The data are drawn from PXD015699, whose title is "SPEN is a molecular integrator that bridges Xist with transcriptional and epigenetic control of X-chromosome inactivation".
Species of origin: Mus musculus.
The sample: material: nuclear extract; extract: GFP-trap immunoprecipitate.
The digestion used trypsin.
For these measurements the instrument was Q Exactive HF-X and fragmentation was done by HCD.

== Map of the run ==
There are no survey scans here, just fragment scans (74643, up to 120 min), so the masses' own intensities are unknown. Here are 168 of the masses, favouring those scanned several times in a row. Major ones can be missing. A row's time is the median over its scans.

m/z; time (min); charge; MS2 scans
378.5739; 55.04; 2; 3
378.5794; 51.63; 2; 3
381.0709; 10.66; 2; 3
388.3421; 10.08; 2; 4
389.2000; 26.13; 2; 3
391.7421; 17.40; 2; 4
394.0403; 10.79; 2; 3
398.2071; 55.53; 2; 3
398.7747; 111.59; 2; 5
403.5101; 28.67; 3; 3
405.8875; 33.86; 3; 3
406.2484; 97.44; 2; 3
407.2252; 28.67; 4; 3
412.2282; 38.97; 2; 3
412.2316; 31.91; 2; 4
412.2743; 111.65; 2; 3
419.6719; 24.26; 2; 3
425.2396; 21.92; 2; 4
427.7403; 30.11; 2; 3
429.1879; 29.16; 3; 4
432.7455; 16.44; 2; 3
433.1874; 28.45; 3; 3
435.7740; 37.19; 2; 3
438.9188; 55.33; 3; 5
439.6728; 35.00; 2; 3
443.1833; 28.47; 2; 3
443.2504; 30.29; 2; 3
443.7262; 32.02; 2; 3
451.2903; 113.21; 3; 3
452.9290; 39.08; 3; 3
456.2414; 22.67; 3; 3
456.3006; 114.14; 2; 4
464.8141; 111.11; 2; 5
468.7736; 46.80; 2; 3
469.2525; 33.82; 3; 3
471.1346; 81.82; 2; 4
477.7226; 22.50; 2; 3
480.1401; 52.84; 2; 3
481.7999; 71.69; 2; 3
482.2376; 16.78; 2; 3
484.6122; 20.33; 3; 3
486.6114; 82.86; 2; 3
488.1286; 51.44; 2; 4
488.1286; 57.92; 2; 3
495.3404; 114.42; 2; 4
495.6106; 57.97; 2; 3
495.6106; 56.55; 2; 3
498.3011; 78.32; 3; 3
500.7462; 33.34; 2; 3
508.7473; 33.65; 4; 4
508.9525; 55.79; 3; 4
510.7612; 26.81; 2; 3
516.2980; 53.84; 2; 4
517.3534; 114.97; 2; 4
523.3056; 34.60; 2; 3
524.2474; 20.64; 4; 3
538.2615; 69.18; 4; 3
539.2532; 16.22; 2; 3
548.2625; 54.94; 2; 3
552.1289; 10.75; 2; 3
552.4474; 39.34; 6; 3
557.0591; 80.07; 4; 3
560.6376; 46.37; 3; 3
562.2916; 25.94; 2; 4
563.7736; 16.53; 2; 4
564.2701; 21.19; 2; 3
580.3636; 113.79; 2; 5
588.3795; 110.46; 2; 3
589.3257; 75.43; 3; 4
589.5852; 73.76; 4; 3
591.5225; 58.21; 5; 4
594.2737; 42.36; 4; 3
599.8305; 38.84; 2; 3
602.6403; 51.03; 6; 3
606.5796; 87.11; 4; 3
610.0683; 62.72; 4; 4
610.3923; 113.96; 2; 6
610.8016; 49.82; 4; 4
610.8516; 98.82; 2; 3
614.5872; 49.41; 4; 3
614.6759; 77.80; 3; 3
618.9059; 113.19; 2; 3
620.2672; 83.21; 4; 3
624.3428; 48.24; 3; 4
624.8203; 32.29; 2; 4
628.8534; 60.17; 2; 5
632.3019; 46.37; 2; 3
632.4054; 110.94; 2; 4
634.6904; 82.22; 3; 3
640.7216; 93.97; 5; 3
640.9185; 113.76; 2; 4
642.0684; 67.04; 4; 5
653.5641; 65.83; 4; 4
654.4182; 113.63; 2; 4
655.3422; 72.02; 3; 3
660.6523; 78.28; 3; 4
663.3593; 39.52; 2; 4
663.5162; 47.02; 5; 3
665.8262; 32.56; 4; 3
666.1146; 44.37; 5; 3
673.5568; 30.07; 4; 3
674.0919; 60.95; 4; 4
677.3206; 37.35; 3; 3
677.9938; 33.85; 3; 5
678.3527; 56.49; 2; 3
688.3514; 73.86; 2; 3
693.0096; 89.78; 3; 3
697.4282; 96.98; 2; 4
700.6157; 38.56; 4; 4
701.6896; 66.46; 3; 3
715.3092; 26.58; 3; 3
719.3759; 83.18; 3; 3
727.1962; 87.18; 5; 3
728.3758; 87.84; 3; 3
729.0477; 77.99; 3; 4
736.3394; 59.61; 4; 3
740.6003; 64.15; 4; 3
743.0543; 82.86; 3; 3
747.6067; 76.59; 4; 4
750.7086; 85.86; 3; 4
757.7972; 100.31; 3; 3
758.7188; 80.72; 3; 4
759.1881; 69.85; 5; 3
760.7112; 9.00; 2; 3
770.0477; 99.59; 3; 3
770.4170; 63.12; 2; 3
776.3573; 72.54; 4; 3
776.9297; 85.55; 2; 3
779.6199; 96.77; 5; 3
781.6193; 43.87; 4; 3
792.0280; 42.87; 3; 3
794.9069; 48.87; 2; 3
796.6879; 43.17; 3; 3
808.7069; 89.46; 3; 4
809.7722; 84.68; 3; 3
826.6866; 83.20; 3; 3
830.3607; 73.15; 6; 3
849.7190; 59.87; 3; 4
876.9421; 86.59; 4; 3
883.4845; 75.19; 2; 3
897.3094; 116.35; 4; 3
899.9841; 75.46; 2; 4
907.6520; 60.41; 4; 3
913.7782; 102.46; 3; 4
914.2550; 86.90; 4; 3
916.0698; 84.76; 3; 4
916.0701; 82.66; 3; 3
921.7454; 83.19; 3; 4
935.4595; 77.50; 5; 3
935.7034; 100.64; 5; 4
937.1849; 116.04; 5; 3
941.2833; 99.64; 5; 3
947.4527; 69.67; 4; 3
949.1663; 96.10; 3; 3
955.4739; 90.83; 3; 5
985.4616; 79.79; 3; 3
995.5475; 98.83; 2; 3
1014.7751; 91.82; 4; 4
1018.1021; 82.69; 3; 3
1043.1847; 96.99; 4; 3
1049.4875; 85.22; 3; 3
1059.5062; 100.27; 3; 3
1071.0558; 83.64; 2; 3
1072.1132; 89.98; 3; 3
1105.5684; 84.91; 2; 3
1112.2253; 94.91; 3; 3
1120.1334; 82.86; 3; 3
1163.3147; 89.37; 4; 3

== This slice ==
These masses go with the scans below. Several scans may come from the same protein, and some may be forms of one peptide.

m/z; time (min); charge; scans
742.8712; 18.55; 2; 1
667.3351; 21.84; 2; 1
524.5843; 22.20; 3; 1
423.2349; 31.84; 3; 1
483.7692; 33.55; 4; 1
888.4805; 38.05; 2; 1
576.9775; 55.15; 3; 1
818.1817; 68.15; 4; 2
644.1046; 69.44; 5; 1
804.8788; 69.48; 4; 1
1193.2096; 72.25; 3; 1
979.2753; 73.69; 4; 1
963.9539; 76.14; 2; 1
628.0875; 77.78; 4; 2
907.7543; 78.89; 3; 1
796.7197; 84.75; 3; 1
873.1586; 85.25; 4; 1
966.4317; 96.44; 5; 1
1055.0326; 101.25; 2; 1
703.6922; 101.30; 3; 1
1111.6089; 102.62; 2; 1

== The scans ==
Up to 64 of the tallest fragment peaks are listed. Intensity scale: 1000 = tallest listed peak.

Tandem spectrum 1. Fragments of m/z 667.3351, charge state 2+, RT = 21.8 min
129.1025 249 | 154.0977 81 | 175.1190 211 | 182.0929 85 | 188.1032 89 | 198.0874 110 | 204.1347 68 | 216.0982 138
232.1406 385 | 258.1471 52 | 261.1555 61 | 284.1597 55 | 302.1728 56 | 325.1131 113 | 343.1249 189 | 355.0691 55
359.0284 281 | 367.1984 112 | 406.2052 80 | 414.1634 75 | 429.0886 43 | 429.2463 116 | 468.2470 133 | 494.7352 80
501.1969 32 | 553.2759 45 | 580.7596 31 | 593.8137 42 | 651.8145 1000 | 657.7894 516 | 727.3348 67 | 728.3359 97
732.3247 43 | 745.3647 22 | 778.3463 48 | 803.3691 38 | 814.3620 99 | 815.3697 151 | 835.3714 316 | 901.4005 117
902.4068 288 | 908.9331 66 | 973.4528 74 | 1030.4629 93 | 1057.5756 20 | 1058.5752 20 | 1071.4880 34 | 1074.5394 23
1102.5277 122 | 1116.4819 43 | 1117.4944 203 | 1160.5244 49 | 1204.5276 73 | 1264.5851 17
Interpretation: no confident match

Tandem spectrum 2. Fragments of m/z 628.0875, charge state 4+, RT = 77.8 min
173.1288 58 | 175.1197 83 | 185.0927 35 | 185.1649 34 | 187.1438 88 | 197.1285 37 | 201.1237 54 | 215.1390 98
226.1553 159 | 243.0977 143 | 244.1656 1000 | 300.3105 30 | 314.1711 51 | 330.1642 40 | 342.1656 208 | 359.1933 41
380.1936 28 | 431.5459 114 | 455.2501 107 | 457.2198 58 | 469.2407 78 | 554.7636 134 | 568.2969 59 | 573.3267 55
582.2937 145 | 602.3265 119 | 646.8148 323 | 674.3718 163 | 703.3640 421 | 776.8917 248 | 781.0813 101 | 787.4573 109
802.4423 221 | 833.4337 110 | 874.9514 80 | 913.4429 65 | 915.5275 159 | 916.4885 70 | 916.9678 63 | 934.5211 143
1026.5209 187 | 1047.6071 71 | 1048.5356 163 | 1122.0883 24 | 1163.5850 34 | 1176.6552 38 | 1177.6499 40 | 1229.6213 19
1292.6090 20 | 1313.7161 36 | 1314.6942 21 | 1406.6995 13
Interpretation: VAPSSEERNIIHELFLTTLDPK
Certainty: 90%
Competing matches: -
Protein: Acyl-coenzyme A thioesterase 9, mitochondrial (Acot9, Q9R0X4)
Fragment ions: y2-H2O (226.1553), y2 (244.1656), int. TLD (330.1642), y3-NH3 (342.1656), y3 (359.1933), int. IHE (380.1936), y4-NH3 (455.2501), y5 (573.3267), y6 (674.3718), y7 (787.4573), y8 (934.5211), y9 (1047.6071), y10 (1176.6552), y10 isotope (1177.6499), y11 (1313.7161)

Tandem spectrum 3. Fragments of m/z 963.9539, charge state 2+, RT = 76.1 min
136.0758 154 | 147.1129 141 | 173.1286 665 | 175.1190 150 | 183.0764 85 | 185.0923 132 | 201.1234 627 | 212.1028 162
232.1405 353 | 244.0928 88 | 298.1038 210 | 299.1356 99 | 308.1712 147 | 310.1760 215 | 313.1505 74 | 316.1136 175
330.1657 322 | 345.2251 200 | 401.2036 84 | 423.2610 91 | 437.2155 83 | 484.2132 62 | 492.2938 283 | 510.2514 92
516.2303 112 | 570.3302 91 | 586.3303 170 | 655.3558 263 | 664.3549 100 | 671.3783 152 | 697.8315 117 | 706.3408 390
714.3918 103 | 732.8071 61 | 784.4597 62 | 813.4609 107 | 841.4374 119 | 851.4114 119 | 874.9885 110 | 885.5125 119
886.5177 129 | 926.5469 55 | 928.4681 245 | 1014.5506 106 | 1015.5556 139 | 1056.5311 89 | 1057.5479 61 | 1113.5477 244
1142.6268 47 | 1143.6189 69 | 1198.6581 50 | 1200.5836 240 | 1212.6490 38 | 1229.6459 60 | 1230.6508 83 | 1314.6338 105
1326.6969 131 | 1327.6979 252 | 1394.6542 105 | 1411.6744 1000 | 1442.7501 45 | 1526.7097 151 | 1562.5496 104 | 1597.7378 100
Interpretation: SLEADPNSGQSWYFLGR
Certainty: 99%
Competing matches: -
Protein: Lysine-specific demethylase 6A (Kdm6a, O70546)
Fragment ions: imm. Y (136.0758), a2 (173.1286), y1 (175.1190), b2 (201.1234), int. PN (212.1028), y2 (232.1405), int. EAD-H2O (298.1038), int. PNS (299.1356), int. EAD (316.1136), b3 (330.1657), y3 (345.2251), b4 (401.2036), int. PNSGQ (484.2132), y4 (492.2938), b5 (516.2303), y5 (655.3558), y12-NH3²⁺ (697.8315), y12²⁺ (706.3408), y6 (841.4374), y7 (928.4681), y8 (1056.5311), y9 (1113.5477), y10 (1200.5836), y11 (1314.6338), y12-NH3 (1394.6542), y12 (1411.6744), y13 (1526.7097), y14 (1597.7378)

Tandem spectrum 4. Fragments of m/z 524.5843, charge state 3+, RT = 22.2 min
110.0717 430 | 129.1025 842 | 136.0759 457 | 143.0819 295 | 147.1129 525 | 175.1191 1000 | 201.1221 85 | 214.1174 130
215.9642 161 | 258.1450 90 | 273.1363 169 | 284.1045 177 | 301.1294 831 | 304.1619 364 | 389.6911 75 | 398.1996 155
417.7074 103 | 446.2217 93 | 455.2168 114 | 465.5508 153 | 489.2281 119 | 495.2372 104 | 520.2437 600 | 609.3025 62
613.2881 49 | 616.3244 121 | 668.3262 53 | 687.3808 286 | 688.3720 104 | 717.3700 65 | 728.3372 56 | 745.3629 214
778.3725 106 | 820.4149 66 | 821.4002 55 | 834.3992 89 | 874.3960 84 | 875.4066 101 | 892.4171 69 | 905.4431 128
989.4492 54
Interpretation: unassigned

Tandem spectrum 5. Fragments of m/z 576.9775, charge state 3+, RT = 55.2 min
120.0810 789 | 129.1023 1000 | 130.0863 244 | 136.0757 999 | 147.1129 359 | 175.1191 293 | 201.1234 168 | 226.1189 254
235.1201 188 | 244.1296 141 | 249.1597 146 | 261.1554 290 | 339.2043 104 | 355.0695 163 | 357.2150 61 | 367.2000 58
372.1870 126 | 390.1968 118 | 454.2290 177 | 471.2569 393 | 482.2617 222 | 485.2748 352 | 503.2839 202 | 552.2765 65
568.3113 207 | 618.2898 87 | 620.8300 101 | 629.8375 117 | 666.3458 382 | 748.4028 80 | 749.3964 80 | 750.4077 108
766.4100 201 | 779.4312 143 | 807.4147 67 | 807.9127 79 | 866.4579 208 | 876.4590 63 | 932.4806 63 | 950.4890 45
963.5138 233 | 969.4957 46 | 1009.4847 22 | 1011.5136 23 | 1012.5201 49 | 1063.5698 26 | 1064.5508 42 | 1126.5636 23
Interpretation: DKLNPPTPSIYLENK
Certainty: 99%
Competing matches: -
Protein: Lysine-specific demethylase 6A (Kdm6a, O70546)
Fragment ions: y1-H2O (129.1023), y1-NH3 (130.0863), imm. Y (136.0757), y1 (147.1129), int. SI (201.1234), b2-H2O (226.1189), b2 (244.1296), y2 (261.1554), b3-H2O (339.2043), b3 (357.2150), y3-H2O (372.1870), y3 (390.1968), b4-NH3 (454.2290), b4 (471.2569), y8²⁺ (482.2617), y4-H2O (485.2748), y4 (503.2839), b5 (568.3113), y11-H2O²⁺ (620.8300), y11²⁺ (629.8375), y5 (666.3458), b7-H2O (748.4028), b7 (766.4100), y6 (779.4312), y7 (866.4579), b9-H2O (932.4806), b9 (950.4890), y8 (963.5138), b10 (1063.5698)

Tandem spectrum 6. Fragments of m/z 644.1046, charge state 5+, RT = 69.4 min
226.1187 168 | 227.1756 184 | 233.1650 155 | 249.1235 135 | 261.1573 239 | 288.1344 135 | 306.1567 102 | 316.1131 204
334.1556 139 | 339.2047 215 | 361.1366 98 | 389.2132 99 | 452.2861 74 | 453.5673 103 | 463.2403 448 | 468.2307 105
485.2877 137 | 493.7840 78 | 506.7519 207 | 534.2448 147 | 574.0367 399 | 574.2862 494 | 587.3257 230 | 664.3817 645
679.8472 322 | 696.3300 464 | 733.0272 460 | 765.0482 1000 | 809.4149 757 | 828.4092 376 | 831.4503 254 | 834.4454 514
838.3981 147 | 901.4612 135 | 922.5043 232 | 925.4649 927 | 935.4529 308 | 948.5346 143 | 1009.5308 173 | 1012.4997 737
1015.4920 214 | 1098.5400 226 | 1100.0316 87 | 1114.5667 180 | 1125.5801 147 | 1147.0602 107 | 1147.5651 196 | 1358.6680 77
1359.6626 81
Interpretation: SSGEEFWTPPDFRGQHPFVNFDHLQGGK
Certainty: 90%
Competing matches: -
Protein: RNA-binding protein 12B-B (Rbm12b2, Q66JV4)
Fragment ions: y3 (261.1573), int. GEE (316.1131), b4 (361.1366), y4 (389.2132), y12³⁺ (453.5673), y12²⁺ (679.8472), y20³⁺ (765.0482), y8 (901.4612), y9 (1015.4920), y19²⁺ (1098.5400), y10 (1114.5667), y20²⁺ (1147.0602), y20²⁺ isotope (1147.5651), y12 (1358.6680), y12 isotope (1359.6626)

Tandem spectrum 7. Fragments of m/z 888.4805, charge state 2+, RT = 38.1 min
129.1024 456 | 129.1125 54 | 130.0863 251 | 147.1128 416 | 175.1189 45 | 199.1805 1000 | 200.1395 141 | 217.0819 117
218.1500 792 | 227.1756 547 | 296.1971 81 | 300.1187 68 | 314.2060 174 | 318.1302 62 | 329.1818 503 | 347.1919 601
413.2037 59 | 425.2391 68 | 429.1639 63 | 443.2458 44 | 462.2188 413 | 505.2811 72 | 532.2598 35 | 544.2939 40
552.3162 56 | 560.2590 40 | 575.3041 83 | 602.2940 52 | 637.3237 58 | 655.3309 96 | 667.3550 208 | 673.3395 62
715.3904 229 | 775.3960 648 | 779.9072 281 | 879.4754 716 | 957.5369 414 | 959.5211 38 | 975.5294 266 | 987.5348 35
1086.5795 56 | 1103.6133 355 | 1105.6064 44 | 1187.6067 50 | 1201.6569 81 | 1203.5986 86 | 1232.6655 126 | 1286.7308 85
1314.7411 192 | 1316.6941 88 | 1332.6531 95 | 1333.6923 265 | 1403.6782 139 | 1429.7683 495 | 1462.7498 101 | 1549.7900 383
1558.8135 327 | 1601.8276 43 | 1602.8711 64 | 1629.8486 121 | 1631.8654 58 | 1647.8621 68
Interpretation: LLSETEKRPFIDEAK
Certainty: 99%
Competing matches: -
Protein: Transcription factor SOX-2 (Sox2, P48432)
Fragment ions: y1-H2O (129.1024), imm. R (129.1125), y1-NH3 (130.0863), y1 (147.1128), a2 (199.1805), y2-H2O (200.1395), int. SE (217.0819), y2 (218.1500), b2 (227.1756), b3-H2O (296.1971), int. SET-H2O (300.1187), b3 (314.2060), int. SET (318.1302), y3-H2O (329.1818), y3 (347.1919), b4-H2O (425.2391), b4 (443.2458), y4 (462.2188), b5 (544.2939), y9²⁺ (552.3162), y5 (575.3041), b6-H2O (655.3309), y11²⁺ (667.3550), b6 (673.3395), b12²⁺ (715.3904), y13²⁺ (775.3960), b13²⁺ (779.9072), p-H2O²⁺ (879.4754), b8 (957.5369), y8 (975.5294), y9 (1103.6133), b10 (1201.6569), y10 (1232.6655), b11 (1314.7411), y11-NH3 (1316.6941), b12 (1429.7683), y12 (1462.7498), y13 (1549.7900), b13 (1558.8135), b14 (1629.8486)

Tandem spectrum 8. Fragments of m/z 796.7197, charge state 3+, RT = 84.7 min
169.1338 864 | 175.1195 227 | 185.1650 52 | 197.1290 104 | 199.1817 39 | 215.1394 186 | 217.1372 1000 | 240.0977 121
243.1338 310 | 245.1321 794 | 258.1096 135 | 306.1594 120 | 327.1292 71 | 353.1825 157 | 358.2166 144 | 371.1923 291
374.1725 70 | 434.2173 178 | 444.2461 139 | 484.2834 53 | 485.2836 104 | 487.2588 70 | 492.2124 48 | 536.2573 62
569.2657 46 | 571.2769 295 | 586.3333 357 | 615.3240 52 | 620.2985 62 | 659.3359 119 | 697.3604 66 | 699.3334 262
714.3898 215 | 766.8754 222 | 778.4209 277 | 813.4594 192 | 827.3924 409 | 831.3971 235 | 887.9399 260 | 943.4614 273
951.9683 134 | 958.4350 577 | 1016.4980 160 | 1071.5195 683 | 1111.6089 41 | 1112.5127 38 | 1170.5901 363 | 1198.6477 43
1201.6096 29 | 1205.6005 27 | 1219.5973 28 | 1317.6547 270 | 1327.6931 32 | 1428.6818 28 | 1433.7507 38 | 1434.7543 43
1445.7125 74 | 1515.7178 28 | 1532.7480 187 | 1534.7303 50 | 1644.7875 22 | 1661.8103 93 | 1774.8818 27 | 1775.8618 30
Interpretation: no confident match

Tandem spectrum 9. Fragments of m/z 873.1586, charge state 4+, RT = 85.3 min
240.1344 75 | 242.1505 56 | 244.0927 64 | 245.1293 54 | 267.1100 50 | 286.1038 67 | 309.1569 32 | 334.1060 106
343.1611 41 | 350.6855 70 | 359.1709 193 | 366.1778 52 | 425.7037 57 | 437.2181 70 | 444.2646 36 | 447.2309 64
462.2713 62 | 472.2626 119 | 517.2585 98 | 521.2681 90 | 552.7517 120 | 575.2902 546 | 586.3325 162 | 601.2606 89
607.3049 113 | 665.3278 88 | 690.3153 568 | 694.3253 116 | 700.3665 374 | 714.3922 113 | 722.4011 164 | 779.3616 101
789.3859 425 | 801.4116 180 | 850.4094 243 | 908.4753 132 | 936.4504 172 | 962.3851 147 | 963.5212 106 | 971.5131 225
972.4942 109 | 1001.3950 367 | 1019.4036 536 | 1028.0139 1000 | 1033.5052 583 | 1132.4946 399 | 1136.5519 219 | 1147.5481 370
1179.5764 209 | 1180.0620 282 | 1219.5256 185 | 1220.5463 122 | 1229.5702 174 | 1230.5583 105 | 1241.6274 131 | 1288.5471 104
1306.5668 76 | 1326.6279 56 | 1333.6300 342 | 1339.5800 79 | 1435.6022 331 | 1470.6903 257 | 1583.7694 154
Interpretation: ETEARDEMGLSSEPNFILHWNPFVDGANTGR
Certainty: 99%
Competing matches: -
Protein: Mitogen-activated protein kinase kinase kinase kinase 5 (Map4k5, Q8BPM2)
Fragment ions: int. DGA (244.0927), int. PF (245.1293), int. VDGA (343.1611), int. PNF (359.1709), y4 (447.2309), y10²⁺ (517.2585), y6 (575.2902), b11-H2O²⁺ (601.2606), y7 (690.3153), int. PNFILH (722.4011), y8 (789.3859), y9 (936.4504), b8 (962.3851), b9-H2O (1001.3950), b9 (1019.4036), y18²⁺ (1028.0139), y10 (1033.5052), b10 (1132.4946), y11 (1147.5481), y21²⁺ (1179.5764), b11 (1219.5256), b21-NH3²⁺ (1220.5463), b12-H2O (1288.5471), b12 (1306.5668), y12 (1333.6300), b13 (1435.6022), y13 (1470.6903), y14 (1583.7694)

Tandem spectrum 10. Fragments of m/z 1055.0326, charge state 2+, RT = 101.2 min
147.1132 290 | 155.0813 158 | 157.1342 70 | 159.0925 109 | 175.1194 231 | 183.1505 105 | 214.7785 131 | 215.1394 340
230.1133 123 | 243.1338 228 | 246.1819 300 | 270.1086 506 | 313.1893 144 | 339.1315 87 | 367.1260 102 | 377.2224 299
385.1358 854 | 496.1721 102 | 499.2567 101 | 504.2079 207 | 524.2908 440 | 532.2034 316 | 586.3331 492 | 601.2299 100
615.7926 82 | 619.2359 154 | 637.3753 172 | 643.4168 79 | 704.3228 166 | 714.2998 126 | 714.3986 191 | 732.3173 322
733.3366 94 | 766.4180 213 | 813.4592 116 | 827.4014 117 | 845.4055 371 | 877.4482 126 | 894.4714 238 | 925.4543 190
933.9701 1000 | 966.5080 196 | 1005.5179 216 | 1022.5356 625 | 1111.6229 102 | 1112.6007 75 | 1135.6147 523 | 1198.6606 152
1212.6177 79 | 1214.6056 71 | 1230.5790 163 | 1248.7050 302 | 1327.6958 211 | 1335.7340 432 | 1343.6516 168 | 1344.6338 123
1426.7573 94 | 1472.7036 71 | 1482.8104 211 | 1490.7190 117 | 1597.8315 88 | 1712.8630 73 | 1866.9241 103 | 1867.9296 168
Interpretation: LEPGDDFSLIQQEIFMVK
Certainty: 99%
Competing matches: -
Protein: Mitogen-activated protein kinase kinase kinase kinase 5 (Map4k5, Q8BPM2)
Fragment ions: y1 (147.1132), int. PG (155.0813), a2 (215.1394), b2 (243.1338), y2 (246.1819), int. PGD (270.1086), y3 (377.2224), int. PGDD (385.1358), y4 (524.2908), int. PGDDF (532.2034), int. PGDDFS (619.2359), y5 (637.3753), y6 (766.4180), y7-NH3 (877.4482), y7 (894.4714), y16-NH3²⁺ (925.4543), y16²⁺ (933.9701), y8-NH3 (1005.5179), y8 (1022.5356), y9 (1135.6147), y10 (1248.7050), y11 (1335.7340), b12 (1343.6516), b13 (1472.7036), y12 (1482.8104), y13 (1597.8315), y14 (1712.8630), y16 (1866.9241), y16 isotope (1867.9296)

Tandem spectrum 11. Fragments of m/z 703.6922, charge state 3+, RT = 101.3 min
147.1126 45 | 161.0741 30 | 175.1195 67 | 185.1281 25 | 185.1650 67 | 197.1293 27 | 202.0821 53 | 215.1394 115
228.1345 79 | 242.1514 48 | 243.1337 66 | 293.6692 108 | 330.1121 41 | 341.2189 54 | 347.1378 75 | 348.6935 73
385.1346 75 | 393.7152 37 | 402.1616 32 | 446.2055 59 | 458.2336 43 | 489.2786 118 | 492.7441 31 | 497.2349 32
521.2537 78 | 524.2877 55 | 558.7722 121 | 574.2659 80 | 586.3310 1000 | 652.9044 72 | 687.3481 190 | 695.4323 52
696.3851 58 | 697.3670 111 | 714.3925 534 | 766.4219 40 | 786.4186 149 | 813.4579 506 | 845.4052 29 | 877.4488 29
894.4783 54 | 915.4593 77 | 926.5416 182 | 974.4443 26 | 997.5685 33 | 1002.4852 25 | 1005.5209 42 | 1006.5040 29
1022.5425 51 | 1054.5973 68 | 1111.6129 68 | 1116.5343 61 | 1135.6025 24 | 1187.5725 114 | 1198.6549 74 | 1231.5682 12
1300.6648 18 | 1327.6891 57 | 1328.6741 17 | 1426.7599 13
Same neutral mass as scan 10, in a different charge state and at about the same time. The peaks in common include that scan's b2, y1, y4, y6, y7, y8 and y9.
Interpretation: LEPGDDFSLIQQEIFMVK
Certainty: 90%
Competing matches: -
Protein: Mitogen-activated protein kinase kinase kinase kinase 5 (Map4k5, Q8BPM2)
Fragment ions: y1 (147.1126), a2 (215.1394), b2 (243.1337), y4 (524.2877), y6 (766.4219), y7-NH3 (877.4488), y7 (894.4783), b9 (974.4443), y8-NH3 (1005.5209), y8 (1022.5425), y9 (1135.6025)

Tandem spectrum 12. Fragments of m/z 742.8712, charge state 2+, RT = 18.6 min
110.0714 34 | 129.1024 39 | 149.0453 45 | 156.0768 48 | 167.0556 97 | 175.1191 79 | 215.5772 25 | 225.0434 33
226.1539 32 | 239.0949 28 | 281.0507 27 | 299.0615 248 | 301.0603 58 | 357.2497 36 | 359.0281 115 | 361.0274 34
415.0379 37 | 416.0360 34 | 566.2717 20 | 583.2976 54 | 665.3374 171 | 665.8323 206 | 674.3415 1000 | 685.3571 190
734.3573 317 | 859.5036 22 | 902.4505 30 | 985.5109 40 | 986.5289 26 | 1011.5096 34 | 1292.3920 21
Interpretation: no reliable match

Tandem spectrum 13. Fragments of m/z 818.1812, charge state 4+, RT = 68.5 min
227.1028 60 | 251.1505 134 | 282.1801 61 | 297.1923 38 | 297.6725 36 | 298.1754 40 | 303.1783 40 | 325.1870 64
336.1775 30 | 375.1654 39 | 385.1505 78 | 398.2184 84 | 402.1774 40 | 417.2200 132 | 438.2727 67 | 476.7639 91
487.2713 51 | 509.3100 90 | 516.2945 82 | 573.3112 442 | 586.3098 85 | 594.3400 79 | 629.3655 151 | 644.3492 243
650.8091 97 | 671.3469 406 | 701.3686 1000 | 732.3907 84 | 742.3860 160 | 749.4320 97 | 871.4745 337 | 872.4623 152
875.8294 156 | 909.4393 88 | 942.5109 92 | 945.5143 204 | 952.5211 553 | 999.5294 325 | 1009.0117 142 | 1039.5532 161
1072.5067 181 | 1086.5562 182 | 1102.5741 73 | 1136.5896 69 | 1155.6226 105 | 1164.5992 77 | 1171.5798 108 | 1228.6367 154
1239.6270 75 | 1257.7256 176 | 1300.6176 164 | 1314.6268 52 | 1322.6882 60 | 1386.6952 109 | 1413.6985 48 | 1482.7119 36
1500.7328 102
Interpretation: KDKYTLPGGLLAPGGNSMASGVGVGAGLGAGVNQR
Certainty: 90%
Competing matches: -
Protein: a variant or close relative of Transcription factor SOX-2 (Sox2, P48432)
Fragment ions: b2-NH3 (227.1028), int. LAP (282.1801), y2 (303.1783), int. LPGG (325.1870), y3 (417.2200), int. PGGLL (438.2727), int. PGGLLA (509.3100), y4 (516.2945), y5 (573.3112), b12²⁺ (629.3655), y6 (644.3492), y7 (701.3686), b6-NH3 (732.3907), y9 (871.4745), y10 (942.5109), y11 (999.5294), b23²⁺ (1086.5562), y13 (1155.6226), b25²⁺ (1164.5992), b27²⁺ (1228.6367), b12 (1257.7256)
Likely interfering peptide: ADGPRPSLDYVELSPLAPSSPQR/3 at m/z 818.09, with y6 (671.3469), y7 (742.3860), b9 (909.4393), y9 (952.5211), y10 (1039.5532), b10 (1072.5067), b11 (1171.5798), b12 (1300.6176), b13 (1413.6985), b14 (1500.7328)

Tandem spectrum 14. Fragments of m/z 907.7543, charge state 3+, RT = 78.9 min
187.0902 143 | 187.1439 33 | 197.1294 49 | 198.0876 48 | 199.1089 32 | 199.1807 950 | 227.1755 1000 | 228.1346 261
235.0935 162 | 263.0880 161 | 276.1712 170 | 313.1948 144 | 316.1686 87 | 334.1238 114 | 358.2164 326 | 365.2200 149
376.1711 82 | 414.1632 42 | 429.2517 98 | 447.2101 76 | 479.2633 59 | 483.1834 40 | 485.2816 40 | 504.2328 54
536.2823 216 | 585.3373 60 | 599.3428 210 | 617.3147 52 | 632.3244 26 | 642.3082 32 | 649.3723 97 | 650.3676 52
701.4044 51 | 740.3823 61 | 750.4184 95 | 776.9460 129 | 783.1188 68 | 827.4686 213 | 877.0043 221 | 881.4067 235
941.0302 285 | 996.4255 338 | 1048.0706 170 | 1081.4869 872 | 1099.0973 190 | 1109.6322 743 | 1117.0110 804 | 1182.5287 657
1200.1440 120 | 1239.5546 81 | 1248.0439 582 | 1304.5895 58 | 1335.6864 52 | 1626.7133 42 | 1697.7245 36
Interpretation: LLMM[Oxidation]AGIDDCYTS[Dehydrated]ARGCTATLGNFAK
Certainty: 15%
Competing matches: LLMM[Oxidation]AGIDDCYT[Dehydrated]SARGCTATLGNFAK - 10%; LLMM[Oxidation]AGIDDCYTSARGCT[Dehydrated]ATLGNFAK - 10%
These differ only in where the modification sits.
Protein: Small ribosomal subunit protein uS5 (Rps2, P25444), if the peptide is right
Fragment ions (best match): a2 (199.1807), b2 (227.1755), b3 (358.2164), y3 (365.2200), y4 (479.2633), y5 (536.2823), y6 (649.3723), y15²⁺ (740.3823), y7 (750.4184), y23²⁺ (1182.5287), y24²⁺ (1248.0439), y25²⁺ (1304.5895)

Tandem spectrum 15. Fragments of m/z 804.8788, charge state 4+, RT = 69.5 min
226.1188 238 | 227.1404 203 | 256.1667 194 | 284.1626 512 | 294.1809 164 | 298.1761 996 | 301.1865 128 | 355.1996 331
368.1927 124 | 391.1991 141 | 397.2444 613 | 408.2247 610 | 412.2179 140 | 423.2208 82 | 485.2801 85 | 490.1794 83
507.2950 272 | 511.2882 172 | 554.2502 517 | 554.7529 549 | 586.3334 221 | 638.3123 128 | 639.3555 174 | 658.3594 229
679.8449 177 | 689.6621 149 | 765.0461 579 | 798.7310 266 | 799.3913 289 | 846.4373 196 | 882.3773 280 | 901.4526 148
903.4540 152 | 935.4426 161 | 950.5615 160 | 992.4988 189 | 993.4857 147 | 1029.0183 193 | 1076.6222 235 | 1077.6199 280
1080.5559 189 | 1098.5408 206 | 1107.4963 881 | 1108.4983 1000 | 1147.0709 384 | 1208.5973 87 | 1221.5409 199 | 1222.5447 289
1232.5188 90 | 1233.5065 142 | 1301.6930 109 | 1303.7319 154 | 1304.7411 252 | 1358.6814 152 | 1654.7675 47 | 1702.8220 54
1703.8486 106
The same neutral mass as scan 6, in a different charge state and at about the same time. The peaks in common include that scan's y8, y12, y12²⁺, y19²⁺, y20²⁺ and y20³⁺.
Interpretation: SSGEEFWTPPDFRGQHPFVNFDHLQGGK
Certainty: 90%
Competing matches: -
Protein: RNA-binding protein 12B-B (Rbm12b2, Q66JV4)
Fragment ions: b5 (490.1794), y6 (639.3555), y12²⁺ (679.8449), y20³⁺ (765.0461), y21³⁺ (798.7310), y8 (901.4526), y17²⁺ (992.4988), y19²⁺ (1098.5408), y20²⁺ (1147.0709), b11 (1233.5065), y12 (1358.6814)

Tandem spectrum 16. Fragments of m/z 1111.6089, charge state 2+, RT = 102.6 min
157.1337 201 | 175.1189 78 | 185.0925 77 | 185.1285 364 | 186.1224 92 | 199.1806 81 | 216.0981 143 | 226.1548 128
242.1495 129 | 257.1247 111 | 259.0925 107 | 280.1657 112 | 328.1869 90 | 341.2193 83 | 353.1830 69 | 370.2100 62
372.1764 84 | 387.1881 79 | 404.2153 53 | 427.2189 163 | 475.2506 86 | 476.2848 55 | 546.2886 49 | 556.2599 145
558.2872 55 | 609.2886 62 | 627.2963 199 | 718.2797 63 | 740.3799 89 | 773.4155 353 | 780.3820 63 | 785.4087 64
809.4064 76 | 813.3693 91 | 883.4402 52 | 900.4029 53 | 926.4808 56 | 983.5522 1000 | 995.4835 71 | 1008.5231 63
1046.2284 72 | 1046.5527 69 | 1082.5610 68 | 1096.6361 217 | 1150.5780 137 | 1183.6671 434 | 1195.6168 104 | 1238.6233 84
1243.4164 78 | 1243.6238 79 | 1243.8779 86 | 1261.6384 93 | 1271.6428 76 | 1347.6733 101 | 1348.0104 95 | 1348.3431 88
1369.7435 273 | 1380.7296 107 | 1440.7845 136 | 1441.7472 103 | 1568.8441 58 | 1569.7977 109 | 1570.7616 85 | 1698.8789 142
Interpretation: LLPSIEEAWSLPIPAELTSR
Certainty: 99%
Competing matches: -
Protein: Lysine-specific demethylase 6A (Kdm6a, O70546) (or a close relative)
Fragment ions: y1 (175.1189), a2 (199.1806), int. IEE (372.1764), int. PSIE (427.2189), y4 (476.2848), int. PSIEE (556.2599), int. PSIEEA (627.2963), y7 (773.4155), y9 (983.5522), y19-NH3²⁺ (1046.5527), y10 (1096.6361), y11 (1183.6671), y12 (1369.7435), y13 (1440.7845), y15 (1698.8789)

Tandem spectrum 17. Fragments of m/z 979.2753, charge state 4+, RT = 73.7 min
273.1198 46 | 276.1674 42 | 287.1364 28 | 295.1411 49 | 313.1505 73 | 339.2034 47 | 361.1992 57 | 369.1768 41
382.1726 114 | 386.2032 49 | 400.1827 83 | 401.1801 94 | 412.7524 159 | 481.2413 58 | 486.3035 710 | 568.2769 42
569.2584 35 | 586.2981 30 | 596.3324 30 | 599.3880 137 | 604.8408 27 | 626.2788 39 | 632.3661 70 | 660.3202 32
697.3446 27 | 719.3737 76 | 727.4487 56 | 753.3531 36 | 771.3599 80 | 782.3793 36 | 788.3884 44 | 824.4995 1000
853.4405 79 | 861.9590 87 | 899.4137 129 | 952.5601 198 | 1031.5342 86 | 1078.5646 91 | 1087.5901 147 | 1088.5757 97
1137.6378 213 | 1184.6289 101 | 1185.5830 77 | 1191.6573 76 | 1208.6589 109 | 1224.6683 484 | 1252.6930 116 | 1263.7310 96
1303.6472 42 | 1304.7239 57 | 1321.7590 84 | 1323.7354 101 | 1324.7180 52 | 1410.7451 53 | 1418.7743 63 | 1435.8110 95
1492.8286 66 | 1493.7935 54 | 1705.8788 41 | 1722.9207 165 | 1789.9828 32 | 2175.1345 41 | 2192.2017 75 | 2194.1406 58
Interpretation: QTGVAQVRPTGILNGPTVDSSLPTNSVSGQQPQLPLTR
Certainty: 90%
Competing matches: -
Protein: Lysine-specific demethylase 6A (Kdm6a, O70546)
Fragment ions: int. SGQ (273.1198), y2 (276.1674), b3 (287.1364), int. PTN-H2O (295.1411), int. PTN (313.1505), int. PQL (339.2034), b4-NH3 (369.1768), b4 (386.2032), int. PTNS (400.1827), int. SGQQ (401.1801), y7²⁺ (412.7524), y4 (486.3035), b6-NH3 (568.2769), b12-NH3²⁺ (596.3324), y5 (599.3880), b12²⁺ (604.8408), y6 (727.4487), y7 (824.4995), y16-NH3²⁺ (853.4405), y16²⁺ (861.9590), y8 (952.5601), b21-NH3²⁺ (1031.5342), b11-NH3 (1078.5646), b22-H2O²⁺ (1087.5901), y10 (1137.6378), b12-NH3 (1191.6573), b12 (1208.6589), y11 (1224.6683), b13-NH3 (1304.7239), b13 (1321.7590), y12 (1323.7354), b14-NH3 (1418.7743), b14 (1435.8110), b15 (1492.8286), y16-NH3 (1705.8788), y16 (1722.9207), b18 (1789.9828), b22-NH3 (2175.1345)

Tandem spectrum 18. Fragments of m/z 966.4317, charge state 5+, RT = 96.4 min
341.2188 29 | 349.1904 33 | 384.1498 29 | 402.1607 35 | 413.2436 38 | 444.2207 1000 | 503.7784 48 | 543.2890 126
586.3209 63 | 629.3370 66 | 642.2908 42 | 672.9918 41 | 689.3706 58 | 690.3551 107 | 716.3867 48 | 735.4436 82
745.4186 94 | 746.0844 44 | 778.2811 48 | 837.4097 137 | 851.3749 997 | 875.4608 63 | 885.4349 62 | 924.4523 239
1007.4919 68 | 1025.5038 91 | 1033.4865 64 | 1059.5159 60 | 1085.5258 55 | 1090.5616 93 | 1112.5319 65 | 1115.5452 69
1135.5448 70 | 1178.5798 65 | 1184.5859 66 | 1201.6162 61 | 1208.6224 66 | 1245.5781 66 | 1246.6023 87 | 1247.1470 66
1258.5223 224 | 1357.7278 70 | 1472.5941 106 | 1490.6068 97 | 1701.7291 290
Interpretation: unidentified

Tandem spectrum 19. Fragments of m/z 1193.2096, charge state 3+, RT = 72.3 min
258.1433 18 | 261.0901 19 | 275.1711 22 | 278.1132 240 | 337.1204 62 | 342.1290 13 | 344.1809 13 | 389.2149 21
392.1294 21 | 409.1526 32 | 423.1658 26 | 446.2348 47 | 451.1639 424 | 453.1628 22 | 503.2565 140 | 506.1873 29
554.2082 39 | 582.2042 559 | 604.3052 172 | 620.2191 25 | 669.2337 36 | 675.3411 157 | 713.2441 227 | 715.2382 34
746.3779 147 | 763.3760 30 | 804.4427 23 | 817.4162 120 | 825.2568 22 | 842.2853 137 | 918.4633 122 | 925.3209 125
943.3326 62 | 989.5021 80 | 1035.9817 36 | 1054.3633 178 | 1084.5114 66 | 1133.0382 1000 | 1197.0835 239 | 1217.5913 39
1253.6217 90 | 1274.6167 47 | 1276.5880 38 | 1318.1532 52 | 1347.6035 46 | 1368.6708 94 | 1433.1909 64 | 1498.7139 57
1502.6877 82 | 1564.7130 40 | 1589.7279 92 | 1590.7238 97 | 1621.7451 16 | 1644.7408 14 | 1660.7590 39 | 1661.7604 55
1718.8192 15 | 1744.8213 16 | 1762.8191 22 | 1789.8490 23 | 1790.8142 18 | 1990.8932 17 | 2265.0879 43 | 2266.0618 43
Interpretation: [Acetyl]-MYNMMETELKPPGPQQASGGGGGGGNATAAATGGNQK
Certainty: 99%
Competing matches: -
Protein: Transcription factor SOX-2 (Sox2, P48432)
Fragment ions: y2-NH3 (258.1433), int. ME (261.0901), y2 (275.1711), int. YN (278.1132), b2 (337.1204), int. TEL (344.1809), y3 (389.2149), int. MME (392.1294), int. YNM (409.1526), a3 (423.1658), y4 (446.2348), b3 (451.1639), y5 (503.2565), a4 (554.2082), b4 (582.2042), y6 (604.3052), y7 (675.3411), b5 (713.2441), y8 (746.3779), y9 (817.4162), b6-NH3 (825.2568), b6 (842.2853), y10 (918.4633), b7-H2O (925.3209), b7 (943.3326), y11 (989.5021), y25²⁺ (1035.9817), b8-H2O (1054.3633), y26²⁺ (1084.5114), y27²⁺ (1133.0382), y28²⁺ (1197.0835), y14 (1217.5913), y29²⁺ (1253.6217), y15 (1274.6167), y30²⁺ (1318.1532), y31²⁺ (1368.6708), y32²⁺ (1433.1909), y33²⁺ (1498.7139), y19 (1502.6877), y20 (1589.7279), y20 isotope (1590.7238), y21 (1660.7590), b14 (1661.7604), y27 (2265.0879)

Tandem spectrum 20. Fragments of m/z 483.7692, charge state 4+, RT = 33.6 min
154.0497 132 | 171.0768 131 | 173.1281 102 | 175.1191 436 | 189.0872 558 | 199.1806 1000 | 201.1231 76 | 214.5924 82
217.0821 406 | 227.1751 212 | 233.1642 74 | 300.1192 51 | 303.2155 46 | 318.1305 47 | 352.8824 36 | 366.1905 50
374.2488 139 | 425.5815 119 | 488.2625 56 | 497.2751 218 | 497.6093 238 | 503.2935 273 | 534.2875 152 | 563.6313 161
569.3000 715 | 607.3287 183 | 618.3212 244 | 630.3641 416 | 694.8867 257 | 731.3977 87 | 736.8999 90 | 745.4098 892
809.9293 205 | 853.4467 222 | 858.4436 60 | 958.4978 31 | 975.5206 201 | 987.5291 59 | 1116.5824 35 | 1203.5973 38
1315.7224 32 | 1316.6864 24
Against scan 7, the neutral mass is about 156.10 Da heavier. The peaks in common include scan 7's b2. Shifted by that mass: that scan's y1 to 303.2155 (y2 here), y2 to 374.2488 (y3 here), y3 to 503.2935 (y4 here), y4 to 618.3212 (y5 here), y5 to 731.3977 (y6 here).
Interpretation: LLSETEKRPFIDEAKR
Certainty: 99%
Competing matches: -
Protein: Transcription factor SOX-2 (Sox2, P48432)
Fragment ions: int. LS-CO (173.1281), y1 (175.1191), int. SE-CO (189.0872), a2 (199.1806), int. LS (201.1231), int. SE (217.0821), b2 (227.1751), int. SET-H2O (300.1192), y2 (303.2155), int. SET (318.1305), y3 (374.2488), y8²⁺ (488.2625), y12³⁺ (497.2751), y12³⁺ isotope (497.6093), y4 (503.2935), y14³⁺ (569.3000), y5 (618.3212), y10²⁺ (630.3641), y11²⁺ (694.8867), y6 (731.3977), y12-NH3²⁺ (736.8999), y12²⁺ (745.4098), y13²⁺ (809.9293), y14²⁺ (853.4467), y8-NH3 (958.4978), y8 (975.5206)

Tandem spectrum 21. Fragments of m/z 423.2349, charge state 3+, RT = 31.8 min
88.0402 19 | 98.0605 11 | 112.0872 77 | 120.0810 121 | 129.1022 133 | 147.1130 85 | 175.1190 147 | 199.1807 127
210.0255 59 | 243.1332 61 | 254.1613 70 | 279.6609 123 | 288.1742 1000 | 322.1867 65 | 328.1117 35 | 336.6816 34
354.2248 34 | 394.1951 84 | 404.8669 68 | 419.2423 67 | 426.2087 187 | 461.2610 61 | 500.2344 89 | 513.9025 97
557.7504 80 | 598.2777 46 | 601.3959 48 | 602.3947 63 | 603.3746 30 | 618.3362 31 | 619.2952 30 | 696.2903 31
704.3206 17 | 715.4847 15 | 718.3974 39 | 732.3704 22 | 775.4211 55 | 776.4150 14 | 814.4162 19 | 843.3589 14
Interpretation: no peptide assigned

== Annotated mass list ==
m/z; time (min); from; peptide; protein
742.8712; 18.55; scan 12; unassigned; -
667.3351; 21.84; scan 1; unassigned; -
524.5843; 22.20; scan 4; unassigned; -
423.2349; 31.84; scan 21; unassigned; -
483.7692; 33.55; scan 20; LLSETEKRPFIDEAKR; Sox2
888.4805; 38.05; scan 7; LLSETEKRPFIDEAK; Sox2
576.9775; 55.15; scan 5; DKLNPPTPSIYLENK; Kdm6a
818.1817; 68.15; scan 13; KDKYTLPGGLLAPGGNSMASGVGVGAGLGAGVNQR; a variant or close relative of Sox2
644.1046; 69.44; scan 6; SSGEEFWTPPDFRGQHPFVNFDHLQGGK; Rbm12b2
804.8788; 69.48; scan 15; SSGEEFWTPPDFRGQHPFVNFDHLQGGK; Rbm12b2
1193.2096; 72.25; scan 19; [Acetyl]-MYNMMETELKPPGPQQASGGGGGGGNATAAATGGNQK; Sox2
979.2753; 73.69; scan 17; QTGVAQVRPTGILNGPTVDSSLPTNSVSGQQPQLPLTR; Kdm6a
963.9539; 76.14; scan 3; SLEADPNSGQSWYFLGR; Kdm6a
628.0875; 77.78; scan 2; VAPSSEERNIIHELFLTTLDPK; Acot9
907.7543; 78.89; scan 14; LLMM[Oxidation]AGIDDCYTS[Dehydrated]ARGCTATLGNFAK (only a guess); Rps2, if the peptide is right
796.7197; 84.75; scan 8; unassigned; -
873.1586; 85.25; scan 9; ETEARDEMGLSSEPNFILHWNPFVDGANTGR; Map4k5
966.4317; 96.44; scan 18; unassigned; -
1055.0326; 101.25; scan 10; LEPGDDFSLIQQEIFMVK; Map4k5
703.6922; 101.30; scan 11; LEPGDDFSLIQQEIFMVK; Map4k5
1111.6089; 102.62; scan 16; LLPSIEEAWSLPIPAELTSR; Kdm6a (or a close relative)

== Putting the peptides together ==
- Scans 3, 5, 16 and 17: 4 peptides of Lysine-specific demethylase 6A (Kdm6a, O70546). These scans cover residues 278-294, 417-436, 512-549 and 934-948 of its 1401 residues. 1 of the peptides could also come from a close relative.
- Scans 7, 13, 19 and 20: 4 peptides of Transcription factor SOX-2 (Sox2, P48432) or of its close relatives.
- Scans 9, 10 and 11: 2 peptides of Mitogen-activated protein kinase kinase kinase kinase 5 (Map4k5, Q8BPM2). These scans cover residues 53-70 and 351-381 of its 847 residues.